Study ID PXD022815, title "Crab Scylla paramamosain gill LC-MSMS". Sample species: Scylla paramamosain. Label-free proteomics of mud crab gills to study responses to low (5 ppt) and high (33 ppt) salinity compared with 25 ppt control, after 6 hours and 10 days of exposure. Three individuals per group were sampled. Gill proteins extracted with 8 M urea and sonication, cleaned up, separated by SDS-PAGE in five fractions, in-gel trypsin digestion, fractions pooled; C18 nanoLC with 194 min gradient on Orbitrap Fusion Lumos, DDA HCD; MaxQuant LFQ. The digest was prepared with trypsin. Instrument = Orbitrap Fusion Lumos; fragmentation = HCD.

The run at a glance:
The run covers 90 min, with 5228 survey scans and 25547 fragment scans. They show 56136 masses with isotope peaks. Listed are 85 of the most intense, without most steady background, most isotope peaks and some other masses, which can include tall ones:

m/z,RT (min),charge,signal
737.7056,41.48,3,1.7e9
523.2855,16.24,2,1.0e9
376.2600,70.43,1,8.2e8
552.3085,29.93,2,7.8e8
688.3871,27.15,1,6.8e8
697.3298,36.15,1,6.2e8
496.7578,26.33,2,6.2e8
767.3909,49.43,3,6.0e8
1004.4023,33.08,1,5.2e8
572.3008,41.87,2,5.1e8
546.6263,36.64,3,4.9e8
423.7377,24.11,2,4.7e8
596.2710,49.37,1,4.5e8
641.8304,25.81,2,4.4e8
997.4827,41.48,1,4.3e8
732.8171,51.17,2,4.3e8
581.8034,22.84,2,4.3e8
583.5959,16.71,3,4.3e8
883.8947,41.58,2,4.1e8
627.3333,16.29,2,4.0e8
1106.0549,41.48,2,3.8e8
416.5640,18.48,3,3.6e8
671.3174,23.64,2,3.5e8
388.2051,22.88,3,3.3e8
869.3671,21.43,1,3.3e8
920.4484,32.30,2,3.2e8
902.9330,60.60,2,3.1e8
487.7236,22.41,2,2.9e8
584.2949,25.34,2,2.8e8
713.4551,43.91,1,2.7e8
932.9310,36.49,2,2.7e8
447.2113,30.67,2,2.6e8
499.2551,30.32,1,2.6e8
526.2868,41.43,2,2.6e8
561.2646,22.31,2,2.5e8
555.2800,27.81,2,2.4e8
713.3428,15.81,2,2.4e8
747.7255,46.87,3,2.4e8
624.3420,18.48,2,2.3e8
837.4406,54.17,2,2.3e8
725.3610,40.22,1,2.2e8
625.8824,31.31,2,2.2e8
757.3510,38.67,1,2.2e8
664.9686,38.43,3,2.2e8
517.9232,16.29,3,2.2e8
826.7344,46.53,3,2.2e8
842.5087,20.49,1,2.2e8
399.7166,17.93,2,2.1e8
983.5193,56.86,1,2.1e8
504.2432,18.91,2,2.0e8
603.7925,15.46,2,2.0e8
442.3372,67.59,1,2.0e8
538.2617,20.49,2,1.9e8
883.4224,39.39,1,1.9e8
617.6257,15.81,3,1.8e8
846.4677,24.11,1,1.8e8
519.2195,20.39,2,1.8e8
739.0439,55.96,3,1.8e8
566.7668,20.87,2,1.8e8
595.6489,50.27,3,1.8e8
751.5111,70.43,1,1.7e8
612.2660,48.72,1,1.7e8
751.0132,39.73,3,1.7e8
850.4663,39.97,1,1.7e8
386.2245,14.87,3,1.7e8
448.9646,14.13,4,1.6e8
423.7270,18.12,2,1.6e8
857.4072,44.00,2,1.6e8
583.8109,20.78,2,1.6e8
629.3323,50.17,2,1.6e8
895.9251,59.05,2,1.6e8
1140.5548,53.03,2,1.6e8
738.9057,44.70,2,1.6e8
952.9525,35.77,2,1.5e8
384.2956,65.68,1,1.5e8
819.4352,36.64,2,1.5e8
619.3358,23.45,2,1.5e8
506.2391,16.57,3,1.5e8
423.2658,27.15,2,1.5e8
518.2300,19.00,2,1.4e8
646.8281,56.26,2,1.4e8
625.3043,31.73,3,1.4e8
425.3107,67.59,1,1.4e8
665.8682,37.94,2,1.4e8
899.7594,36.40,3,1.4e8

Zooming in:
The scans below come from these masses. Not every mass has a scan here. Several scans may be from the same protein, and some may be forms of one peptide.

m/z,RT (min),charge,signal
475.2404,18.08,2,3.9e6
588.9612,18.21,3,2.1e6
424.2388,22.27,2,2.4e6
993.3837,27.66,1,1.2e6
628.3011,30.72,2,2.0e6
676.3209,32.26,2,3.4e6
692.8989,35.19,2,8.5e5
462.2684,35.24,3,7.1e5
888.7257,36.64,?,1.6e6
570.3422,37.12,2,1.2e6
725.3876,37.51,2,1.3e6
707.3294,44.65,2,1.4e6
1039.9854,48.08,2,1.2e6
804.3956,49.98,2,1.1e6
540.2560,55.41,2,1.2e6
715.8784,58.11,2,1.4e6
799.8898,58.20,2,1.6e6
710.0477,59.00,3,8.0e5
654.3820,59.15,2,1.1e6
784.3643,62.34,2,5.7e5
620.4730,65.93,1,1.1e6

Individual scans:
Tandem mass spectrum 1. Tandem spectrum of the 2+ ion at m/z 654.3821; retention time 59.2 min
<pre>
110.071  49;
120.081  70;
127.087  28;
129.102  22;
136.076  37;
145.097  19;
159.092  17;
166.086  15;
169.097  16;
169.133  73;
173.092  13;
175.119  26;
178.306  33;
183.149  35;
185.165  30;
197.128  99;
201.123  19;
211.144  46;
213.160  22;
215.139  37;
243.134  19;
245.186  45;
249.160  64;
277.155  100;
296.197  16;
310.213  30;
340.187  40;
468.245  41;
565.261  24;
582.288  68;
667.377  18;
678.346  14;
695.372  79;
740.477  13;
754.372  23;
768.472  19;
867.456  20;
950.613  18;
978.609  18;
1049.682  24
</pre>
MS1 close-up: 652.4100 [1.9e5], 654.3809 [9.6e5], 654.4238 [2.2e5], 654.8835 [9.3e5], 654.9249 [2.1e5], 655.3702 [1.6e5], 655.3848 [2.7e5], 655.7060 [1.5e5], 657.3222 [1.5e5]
Labelled peaks: y2 245.186, b2 173.092, b7 754.372, b8 867.456, a2 145.097
Candidates:
- TAPLEQNIPVIL [80%]
Source protein: Glucose-6-phosphate isomerase (O3P69_010778, A0AAW0TFS4), if the peptide is right

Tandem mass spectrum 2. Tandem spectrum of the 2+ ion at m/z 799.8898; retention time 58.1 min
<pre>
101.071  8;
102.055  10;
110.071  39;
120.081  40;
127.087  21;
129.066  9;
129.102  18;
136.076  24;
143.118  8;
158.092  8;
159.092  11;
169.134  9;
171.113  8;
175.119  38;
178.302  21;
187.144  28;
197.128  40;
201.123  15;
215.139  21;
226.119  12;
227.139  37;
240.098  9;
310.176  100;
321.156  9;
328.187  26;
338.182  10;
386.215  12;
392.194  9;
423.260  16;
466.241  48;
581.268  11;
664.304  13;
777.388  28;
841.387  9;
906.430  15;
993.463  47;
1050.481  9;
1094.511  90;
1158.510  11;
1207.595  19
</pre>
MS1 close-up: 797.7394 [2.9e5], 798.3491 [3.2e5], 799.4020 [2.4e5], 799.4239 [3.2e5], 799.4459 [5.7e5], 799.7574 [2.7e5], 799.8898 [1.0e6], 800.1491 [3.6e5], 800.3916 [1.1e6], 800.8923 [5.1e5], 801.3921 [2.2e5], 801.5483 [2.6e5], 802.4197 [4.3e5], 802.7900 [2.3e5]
Labelled peaks: y1 175.119, y2 338.182, y3 466.241, y4 581.268, y6 841.387, y9 1158.510, b2 227.139, b3 328.187, y1-NH3 158.092, y2-NH3 321.156, y5-CH4SO 664.304, y6-CH4SO 777.388, y7-CH4SO 906.430, y8-CH4SO 993.463, y9-CH4SO 1094.511, y10-CH4SO 1207.595, b3-H2O 310.176, b4-H2O 423.260, immonium Q 101.071, immonium E 102.055, immonium Y 136.076
Candidates:
- [Acetyl]-ALTITSELM[Oxidation]DQYR [99%]
Source protein: Bleomycin hydrolase (O3P69_008929, A0AAW0TP75)

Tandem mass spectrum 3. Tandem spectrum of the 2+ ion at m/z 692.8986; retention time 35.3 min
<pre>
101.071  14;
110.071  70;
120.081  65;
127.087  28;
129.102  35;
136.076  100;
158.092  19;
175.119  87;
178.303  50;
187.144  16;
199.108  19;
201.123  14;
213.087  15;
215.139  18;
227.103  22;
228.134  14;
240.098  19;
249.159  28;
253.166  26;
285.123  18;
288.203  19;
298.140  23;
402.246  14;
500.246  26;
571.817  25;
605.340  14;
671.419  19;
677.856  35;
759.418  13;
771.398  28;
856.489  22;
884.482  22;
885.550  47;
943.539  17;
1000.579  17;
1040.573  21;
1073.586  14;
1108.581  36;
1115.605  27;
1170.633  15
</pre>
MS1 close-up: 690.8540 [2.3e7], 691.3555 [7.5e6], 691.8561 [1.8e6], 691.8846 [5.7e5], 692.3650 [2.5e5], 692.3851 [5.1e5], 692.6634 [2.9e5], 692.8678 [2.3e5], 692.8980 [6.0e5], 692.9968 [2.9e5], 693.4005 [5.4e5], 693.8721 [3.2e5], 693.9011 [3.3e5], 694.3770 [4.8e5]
Labelled peaks: y1 175.119, y4 402.246, y7 671.419, y9 885.550, y10 1000.579, y11 1115.605, b4 500.246, b7 771.398, b8 884.482, b10 1040.573, y1-NH3 158.092, b2-NH3 253.166, a8 856.489, internal GLG 228.134
Candidates:
- IRDDTLGIVGLGR [99%]
Source protein: C-terminal-binding protein (O3P69_018783, A0AAW0SSD1)

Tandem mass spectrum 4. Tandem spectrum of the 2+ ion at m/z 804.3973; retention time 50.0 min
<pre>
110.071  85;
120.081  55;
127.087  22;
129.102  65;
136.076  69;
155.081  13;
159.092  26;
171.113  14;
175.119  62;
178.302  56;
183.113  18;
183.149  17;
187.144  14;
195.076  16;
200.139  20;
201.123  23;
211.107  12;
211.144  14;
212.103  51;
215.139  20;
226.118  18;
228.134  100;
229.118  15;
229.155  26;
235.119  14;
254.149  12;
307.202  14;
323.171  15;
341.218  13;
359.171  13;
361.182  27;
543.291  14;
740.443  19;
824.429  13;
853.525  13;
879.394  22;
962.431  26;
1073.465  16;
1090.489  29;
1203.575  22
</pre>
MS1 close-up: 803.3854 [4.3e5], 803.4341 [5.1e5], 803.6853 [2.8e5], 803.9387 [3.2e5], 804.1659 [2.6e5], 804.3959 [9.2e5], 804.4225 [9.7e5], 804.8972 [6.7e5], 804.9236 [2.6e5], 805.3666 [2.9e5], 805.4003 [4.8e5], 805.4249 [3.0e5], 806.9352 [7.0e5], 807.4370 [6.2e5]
Labelled peaks: y1 175.119, y3 361.182, y7 879.394, b2 228.134, b3 341.218, y8-CH4SO 962.431, y9-CH4SO 1090.489, y10-CH4SO 1203.575, b2-NH3 211.107, a2 200.139, immonium F 120.081
Candidates:
- LNILQM[Oxidation]FQQDADR [65%]
Source protein: Glucose-6-phosphate isomerase (O3P69_010778, A0AAW0TFS4), if the peptide is right

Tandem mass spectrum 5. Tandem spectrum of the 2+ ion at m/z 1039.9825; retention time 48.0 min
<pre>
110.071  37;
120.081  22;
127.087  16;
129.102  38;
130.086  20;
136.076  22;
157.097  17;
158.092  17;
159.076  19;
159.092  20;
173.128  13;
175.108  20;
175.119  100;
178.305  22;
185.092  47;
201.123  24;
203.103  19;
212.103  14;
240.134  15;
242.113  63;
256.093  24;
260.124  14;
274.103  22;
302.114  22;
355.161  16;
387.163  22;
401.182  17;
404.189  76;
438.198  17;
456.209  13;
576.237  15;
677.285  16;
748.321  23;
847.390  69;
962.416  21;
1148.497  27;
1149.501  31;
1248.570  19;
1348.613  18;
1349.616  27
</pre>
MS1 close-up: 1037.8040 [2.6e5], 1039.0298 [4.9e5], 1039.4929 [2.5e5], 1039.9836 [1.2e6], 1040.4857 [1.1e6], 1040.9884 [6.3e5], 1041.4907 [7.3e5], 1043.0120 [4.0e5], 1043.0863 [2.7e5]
Labelled peaks: y1 175.119, y3 404.189, y5 576.237, y6 677.285, y7 748.321, y8 847.390, y9 962.416, y10 1148.497, y12 1348.613, b2 203.103, b3 260.124, y1-NH3 158.092, y3-NH3 387.163, b2-H2O 185.092, b3-H2O 242.113, b5-H2O 456.209, a2 175.108, internal GV-CO 129.102, internal GV 157.097, internal TG 159.076, internal TV-CO 173.128, internal TV 201.123, internal DGT-H2O 256.093, internal DGT 274.103, internal WD 302.114, internal VWD 401.182, immonium W 159.092, y10 13C 1149.501, y12 13C 1349.616
Candidates:
- TTGVDGTVTVWDVATGDNDR [99%]
Source protein: Actin-interacting protein 1 (O3P69_003240, A0AAW0UJS5)

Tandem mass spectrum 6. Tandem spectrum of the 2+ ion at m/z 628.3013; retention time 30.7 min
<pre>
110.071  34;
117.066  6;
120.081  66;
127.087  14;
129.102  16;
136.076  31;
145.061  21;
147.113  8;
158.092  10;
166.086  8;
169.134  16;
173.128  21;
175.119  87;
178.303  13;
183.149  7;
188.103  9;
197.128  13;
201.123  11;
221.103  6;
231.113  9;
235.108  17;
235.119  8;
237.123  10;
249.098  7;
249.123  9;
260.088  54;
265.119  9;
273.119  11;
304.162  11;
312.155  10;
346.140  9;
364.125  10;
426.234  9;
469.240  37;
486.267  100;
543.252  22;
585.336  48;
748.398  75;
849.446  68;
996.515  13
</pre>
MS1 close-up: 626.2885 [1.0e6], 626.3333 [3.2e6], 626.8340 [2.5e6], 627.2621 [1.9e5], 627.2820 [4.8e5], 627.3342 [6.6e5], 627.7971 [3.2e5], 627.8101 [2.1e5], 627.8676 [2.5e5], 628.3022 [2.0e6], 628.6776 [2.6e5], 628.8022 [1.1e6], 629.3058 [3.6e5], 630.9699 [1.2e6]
Labelled peaks: no assignments
Candidates: no peptide assigned

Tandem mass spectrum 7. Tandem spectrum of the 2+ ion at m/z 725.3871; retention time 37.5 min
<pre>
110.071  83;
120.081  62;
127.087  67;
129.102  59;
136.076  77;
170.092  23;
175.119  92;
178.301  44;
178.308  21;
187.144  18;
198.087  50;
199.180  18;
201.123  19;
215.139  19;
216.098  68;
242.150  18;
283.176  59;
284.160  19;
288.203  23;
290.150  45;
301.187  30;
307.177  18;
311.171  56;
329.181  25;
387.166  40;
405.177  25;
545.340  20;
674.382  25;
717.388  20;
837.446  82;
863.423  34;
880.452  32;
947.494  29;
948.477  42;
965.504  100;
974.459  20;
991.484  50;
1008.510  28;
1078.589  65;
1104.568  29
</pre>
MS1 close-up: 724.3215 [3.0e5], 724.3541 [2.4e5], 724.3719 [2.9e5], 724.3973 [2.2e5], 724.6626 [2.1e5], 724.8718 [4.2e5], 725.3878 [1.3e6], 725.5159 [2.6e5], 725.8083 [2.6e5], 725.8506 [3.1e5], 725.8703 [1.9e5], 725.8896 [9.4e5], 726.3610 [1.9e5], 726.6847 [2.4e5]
Labelled peaks: no assignments
Candidates: no peptide assigned

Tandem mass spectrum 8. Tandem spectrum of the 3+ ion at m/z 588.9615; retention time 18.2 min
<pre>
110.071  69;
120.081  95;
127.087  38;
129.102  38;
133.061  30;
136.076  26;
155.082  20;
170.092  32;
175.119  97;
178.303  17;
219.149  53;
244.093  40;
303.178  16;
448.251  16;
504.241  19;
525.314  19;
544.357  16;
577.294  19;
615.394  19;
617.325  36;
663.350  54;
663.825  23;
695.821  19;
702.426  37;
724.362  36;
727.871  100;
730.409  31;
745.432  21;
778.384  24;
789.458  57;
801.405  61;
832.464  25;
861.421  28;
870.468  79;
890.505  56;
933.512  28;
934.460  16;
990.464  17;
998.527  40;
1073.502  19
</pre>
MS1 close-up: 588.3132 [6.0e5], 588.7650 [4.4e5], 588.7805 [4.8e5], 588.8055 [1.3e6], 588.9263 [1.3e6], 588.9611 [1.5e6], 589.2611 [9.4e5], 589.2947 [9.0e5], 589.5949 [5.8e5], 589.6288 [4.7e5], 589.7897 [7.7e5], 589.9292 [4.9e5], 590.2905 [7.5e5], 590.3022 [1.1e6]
Labelled peaks: y1 175.119, y5 663.350, y9-CH4SO 998.527, a2 219.149, immonium F 120.081
Candidates:
- VFEGNRPTNSIM[Oxidation]VER [30%]
Source protein: Glucose-6-phosphate isomerase (O3P69_010778, A0AAW0TFS4), if the peptide is right

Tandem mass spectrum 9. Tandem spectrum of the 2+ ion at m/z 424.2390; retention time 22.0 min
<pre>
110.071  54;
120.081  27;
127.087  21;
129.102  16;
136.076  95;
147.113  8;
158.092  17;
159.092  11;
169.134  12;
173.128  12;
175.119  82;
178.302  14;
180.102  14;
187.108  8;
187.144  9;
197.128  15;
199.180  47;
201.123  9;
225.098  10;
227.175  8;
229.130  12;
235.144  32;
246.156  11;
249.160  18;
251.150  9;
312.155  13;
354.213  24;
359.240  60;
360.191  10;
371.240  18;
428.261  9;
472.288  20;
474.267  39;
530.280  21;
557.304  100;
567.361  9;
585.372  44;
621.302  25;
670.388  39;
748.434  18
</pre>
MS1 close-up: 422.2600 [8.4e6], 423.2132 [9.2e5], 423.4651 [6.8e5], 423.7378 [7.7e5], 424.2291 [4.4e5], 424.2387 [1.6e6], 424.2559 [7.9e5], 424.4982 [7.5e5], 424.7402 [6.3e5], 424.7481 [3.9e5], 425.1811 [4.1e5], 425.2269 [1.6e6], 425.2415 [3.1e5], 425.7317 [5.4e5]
Labelled peaks: y1 175.119, y2 246.156, y3 359.240, y4 474.267, y5 621.302, b2 227.175, y1-NH3 158.092, y2-NH3 229.130, y5-CH4SO 557.304, y6-CH4SO 670.388, a2 199.180
Candidates:
- LLM[Oxidation]DLAR [99%]
Source protein: Glucose-6-phosphate isomerase (O3P69_010778, A0AAW0TFS4)

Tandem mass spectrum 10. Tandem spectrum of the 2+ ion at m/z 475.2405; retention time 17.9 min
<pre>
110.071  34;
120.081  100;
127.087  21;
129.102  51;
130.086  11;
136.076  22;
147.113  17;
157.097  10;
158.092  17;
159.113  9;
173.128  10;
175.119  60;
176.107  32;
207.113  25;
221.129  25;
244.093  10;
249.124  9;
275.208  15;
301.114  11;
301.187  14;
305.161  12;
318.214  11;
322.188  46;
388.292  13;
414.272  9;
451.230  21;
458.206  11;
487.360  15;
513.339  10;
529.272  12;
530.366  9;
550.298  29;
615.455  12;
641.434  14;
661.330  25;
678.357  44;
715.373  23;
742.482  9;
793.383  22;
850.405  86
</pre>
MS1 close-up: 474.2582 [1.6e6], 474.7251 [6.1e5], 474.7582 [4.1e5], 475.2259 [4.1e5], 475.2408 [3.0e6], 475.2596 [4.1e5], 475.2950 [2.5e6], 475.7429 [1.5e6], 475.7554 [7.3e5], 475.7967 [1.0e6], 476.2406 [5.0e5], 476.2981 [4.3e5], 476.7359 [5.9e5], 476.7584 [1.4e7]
Labelled peaks: y1 175.119, y2 322.188, y3 451.230, y4 550.298, y5 678.357, y6 793.383, y7 850.405, b2 157.097, y1-NH3 158.092, y2-NH3 305.161, y5-NH3 661.330, a2 129.102, internal DQ 244.093, internal GDQ 301.114, immonium F 120.081
Candidates:
- VGDQVEFR [99%]
Source protein: Integrin beta (O3P69_015754, A0AAW0T8G8)

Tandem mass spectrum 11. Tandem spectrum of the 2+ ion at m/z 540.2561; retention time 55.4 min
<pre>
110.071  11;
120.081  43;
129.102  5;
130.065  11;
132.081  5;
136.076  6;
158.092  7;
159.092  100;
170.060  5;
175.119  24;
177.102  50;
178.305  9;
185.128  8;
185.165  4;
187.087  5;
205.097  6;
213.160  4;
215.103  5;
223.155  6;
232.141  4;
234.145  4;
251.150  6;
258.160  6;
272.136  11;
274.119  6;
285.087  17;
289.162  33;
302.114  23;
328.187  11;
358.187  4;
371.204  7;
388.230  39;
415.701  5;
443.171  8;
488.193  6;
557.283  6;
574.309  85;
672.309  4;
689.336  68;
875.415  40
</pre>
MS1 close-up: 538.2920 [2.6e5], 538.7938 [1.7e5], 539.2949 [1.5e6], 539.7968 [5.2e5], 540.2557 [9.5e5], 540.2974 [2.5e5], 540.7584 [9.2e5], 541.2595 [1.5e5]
Labelled peaks: y1 175.119, y2 232.141, y3 289.162, y4 388.230, y5 574.309, y6 689.336, y7 875.415, b2 205.097, y1-NH3 158.092, y3-NH3 272.136, y4-NH3 371.204, y5-NH3 557.283, y6-NH3 672.309, b2-H2O 187.087, b4-H2O 488.193, a2 177.102, internal WD-CO 274.119, internal WD 302.114, immonium F 120.081, immonium W 159.092
Candidates:
- GFWDWVGGR [99%]
Source protein: Glucose-6-phosphate isomerase (O3P69_010778, A0AAW0TFS4)

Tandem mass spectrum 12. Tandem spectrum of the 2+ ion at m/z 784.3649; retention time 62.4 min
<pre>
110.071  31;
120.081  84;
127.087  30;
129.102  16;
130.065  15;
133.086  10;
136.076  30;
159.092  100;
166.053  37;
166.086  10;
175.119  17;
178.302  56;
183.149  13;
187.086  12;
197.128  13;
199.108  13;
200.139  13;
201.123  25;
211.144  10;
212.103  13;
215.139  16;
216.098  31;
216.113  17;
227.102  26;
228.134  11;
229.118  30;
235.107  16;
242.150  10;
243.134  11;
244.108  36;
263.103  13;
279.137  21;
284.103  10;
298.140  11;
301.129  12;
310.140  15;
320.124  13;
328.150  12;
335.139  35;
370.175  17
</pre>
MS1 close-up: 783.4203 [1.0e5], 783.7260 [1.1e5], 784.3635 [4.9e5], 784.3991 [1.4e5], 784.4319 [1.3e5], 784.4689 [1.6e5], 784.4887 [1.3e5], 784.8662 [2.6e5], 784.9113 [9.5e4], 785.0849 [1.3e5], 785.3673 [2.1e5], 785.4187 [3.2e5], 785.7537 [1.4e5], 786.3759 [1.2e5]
Labelled peaks: no assignments
Candidates: no confident match

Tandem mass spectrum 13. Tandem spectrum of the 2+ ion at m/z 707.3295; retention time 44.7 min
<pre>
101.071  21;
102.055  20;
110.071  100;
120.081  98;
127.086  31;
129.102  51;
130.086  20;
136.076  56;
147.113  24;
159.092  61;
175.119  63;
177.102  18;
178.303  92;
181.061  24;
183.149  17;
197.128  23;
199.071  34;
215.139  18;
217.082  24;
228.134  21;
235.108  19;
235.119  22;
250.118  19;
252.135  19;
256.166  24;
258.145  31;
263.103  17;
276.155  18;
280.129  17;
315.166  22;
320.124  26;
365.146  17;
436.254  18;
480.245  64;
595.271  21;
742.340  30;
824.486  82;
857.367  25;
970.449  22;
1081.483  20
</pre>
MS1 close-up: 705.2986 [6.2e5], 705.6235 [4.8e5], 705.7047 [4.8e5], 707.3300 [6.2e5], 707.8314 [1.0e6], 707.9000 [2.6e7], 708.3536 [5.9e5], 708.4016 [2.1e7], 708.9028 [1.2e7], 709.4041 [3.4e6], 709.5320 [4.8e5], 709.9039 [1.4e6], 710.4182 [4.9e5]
Labelled peaks: y1 147.113, y2 276.155, y4 480.245, y5 595.271, y6 742.340, y7 857.367, y8 970.449, b2 217.082, y1-H2O 129.102, y1-NH3 130.086, y2-H2O 258.145, y9-NH3 1081.483, b2-H2O 199.071, a1 102.055, internal SVQ 315.166, internal FDG 320.124, immonium Q 101.071, immonium F 120.081
Candidates:
- ESVQLDFDGFEK [99%]
Source protein: UTP--glucose-1-phosphate uridylyltransferase (O3P69_007619, A0AAW0UWT4)

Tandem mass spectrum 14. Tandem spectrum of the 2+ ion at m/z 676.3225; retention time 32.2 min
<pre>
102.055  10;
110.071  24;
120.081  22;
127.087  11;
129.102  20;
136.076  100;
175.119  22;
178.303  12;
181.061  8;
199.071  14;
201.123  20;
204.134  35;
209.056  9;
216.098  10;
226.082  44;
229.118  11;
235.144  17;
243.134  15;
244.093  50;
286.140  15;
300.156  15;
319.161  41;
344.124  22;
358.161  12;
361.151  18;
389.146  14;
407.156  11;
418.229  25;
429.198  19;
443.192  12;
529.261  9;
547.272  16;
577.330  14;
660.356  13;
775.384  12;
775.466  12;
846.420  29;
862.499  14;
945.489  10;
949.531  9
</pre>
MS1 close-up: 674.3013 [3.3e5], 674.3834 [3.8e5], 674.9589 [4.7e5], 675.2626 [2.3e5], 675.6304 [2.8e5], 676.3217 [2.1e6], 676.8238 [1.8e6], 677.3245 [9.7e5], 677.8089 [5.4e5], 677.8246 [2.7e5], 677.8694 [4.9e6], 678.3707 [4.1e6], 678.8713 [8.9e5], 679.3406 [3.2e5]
Labelled peaks: y1 175.119, y5 577.330, y7 775.466, y8 862.499, y9 949.531
Candidates:
- DGDDSSVVSTLTR [90%]
Source protein: Bleomycin hydrolase (O3P69_008929, A0AAW0TP75)

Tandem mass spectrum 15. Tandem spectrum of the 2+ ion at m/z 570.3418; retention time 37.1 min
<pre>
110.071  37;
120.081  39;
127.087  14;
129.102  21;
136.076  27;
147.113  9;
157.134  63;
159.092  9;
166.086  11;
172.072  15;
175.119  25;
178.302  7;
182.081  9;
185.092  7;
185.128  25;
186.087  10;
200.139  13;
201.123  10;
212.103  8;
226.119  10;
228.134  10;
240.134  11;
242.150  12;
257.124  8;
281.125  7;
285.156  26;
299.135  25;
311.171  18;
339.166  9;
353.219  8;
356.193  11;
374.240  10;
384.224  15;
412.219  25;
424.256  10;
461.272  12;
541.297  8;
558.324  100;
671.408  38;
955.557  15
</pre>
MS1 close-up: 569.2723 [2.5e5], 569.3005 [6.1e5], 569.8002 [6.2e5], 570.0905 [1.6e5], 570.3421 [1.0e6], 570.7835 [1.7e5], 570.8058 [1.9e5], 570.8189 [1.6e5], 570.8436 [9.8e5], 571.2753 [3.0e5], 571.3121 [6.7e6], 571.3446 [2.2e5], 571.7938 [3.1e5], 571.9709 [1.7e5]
Labelled peaks: y1 147.113, y3 374.240, y4 461.272, y5 558.324, y6 671.408, y9 955.557, b2 185.128, b3 242.150, b4 356.193, y1-H2O 129.102, y5-NH3 541.297, b4-NH3 339.166, a2 157.134, internal GN 172.072, internal PS 185.092, internal NI-CO 200.139, internal NI 228.134, internal PSN-H2O 281.125, internal LGN 285.156, internal PSN 299.135, internal LPSN 412.219
Candidates:
- ALGNILPSNLK [99%]
Source protein: Carbonic anhydrase (O3P69_006338, A0AAW0U2T6)

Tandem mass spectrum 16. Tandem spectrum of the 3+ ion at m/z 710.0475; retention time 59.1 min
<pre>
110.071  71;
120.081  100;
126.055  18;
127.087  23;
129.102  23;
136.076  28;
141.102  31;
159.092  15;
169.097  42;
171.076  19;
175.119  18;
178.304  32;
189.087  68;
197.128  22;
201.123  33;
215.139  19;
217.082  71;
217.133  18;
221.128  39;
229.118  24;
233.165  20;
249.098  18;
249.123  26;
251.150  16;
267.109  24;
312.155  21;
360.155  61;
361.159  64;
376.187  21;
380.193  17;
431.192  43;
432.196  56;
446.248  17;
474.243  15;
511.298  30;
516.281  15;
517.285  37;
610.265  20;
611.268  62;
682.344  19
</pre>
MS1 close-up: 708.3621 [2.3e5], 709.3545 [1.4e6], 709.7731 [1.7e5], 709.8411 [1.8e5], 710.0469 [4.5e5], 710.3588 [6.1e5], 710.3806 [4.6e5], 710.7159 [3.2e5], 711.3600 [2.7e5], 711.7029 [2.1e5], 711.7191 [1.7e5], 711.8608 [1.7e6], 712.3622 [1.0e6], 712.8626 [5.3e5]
Labelled peaks: y4 511.298, b2 217.082, y1-H2O 129.102, b3-H2O 312.155, a2 189.087, internal FLD 376.187, internal IEH 380.193, immonium H 110.071, immonium F 120.081
Candidates:
- SELTFLDLTVQQIEHLNK [60%]
Source protein: UTP--glucose-1-phosphate uridylyltransferase (O3P69_007619, A0AAW0UWT4), if the peptide is right

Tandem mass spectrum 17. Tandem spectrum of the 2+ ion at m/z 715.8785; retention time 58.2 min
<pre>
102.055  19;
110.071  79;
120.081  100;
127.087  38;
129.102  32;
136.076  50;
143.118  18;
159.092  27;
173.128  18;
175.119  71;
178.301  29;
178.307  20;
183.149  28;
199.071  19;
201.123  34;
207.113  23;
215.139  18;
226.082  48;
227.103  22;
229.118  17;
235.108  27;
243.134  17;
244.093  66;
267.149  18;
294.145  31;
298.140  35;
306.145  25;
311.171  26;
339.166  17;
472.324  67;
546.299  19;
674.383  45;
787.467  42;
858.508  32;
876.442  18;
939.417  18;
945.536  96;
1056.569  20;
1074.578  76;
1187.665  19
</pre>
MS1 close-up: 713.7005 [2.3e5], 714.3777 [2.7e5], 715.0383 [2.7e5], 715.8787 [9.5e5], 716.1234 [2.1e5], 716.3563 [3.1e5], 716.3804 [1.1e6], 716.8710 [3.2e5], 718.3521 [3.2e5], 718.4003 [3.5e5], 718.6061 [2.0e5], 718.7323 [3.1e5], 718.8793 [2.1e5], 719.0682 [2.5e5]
Labelled peaks: y1 175.119, y4 472.324, y6 674.383, y7 787.467, y8 858.508, y9 945.536, y10 1074.578, y11 1187.665, b2 244.093, y10-H2O 1056.569, b2-H2O 226.082, b3-H2O 339.166, a1 102.055, internal LS-CO 173.128, internal LS 201.123, internal IE-CO 215.139, internal DL 229.118, internal IE 243.134
Candidates:
- ENIESALSDLLAR [99%]
Source protein: Mannose-6-phosphate isomerase (O3P69_014073, A0AAW0SR57)

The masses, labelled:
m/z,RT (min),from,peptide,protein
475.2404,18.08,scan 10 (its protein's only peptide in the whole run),VGDQVEFR,Integrin beta (A0AAW0T8G8) (rests on one peptide)
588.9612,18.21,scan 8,VFEGNRPTNSIM[Oxidation]VER (only a guess),"Glucose-6-phosphate isomerase (A0AAW0TFS4), if the peptide is right"
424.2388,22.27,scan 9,LLM[Oxidation]DLAR,Glucose-6-phosphate isomerase (A0AAW0TFS4)
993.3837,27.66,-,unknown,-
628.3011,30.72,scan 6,unknown,-
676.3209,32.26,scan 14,DGDDSSVVSTLTR,Bleomycin hydrolase (A0AAW0TP75)
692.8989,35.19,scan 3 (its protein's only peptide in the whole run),IRDDTLGIVGLGR,C-terminal-binding protein (A0AAW0SSD1) (rests on one peptide)
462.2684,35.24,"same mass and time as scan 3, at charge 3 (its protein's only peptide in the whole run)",IRDDTLGIVGLGR,C-terminal-binding protein (A0AAW0SSD1) (rests on one peptide)
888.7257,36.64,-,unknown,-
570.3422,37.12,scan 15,ALGNILPSNLK,Carbonic anhydrase (A0AAW0U2T6)
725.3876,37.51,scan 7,unknown,-
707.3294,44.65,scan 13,ESVQLDFDGFEK,UTP--glucose-1-phosphate uridylyltransferase (A0AAW0UWT4)
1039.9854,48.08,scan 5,TTGVDGTVTVWDVATGDNDR,Actin-interacting protein 1 (A0AAW0UJS5)
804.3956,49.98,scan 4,LNILQM[Oxidation]FQQDADR (uncertain),"Glucose-6-phosphate isomerase (A0AAW0TFS4), if the peptide is right"
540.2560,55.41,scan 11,GFWDWVGGR,Glucose-6-phosphate isomerase (A0AAW0TFS4)
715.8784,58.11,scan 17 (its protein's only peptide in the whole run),ENIESALSDLLAR,Mannose-6-phosphate isomerase (A0AAW0SR57) (rests on one peptide)
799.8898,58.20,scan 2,[Acetyl]-ALTITSELM[Oxidation]DQYR,Bleomycin hydrolase (A0AAW0TP75)
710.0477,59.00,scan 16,SELTFLDLTVQQIEHLNK (uncertain),"UTP--glucose-1-phosphate uridylyltransferase (A0AAW0UWT4), if the peptide is right"
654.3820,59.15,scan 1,TAPLEQNIPVIL (uncertain),"Glucose-6-phosphate isomerase (A0AAW0TFS4), if the peptide is right"
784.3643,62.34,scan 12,unknown,-
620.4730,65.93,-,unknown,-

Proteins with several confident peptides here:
- Scans 2 and 14: 2 peptides of Bleomycin hydrolase (O3P69_008929, A0AAW0TP75). These scans cover residues 2-14 and 198-210 of its 461 residues.
- Scans 9 and 11: 2 peptides of Glucose-6-phosphate isomerase (O3P69_010778, A0AAW0TFS4). These scans cover residues 71-77 and 268-276 of its 556 residues. Scans 1, 4 and 8 may belong here too.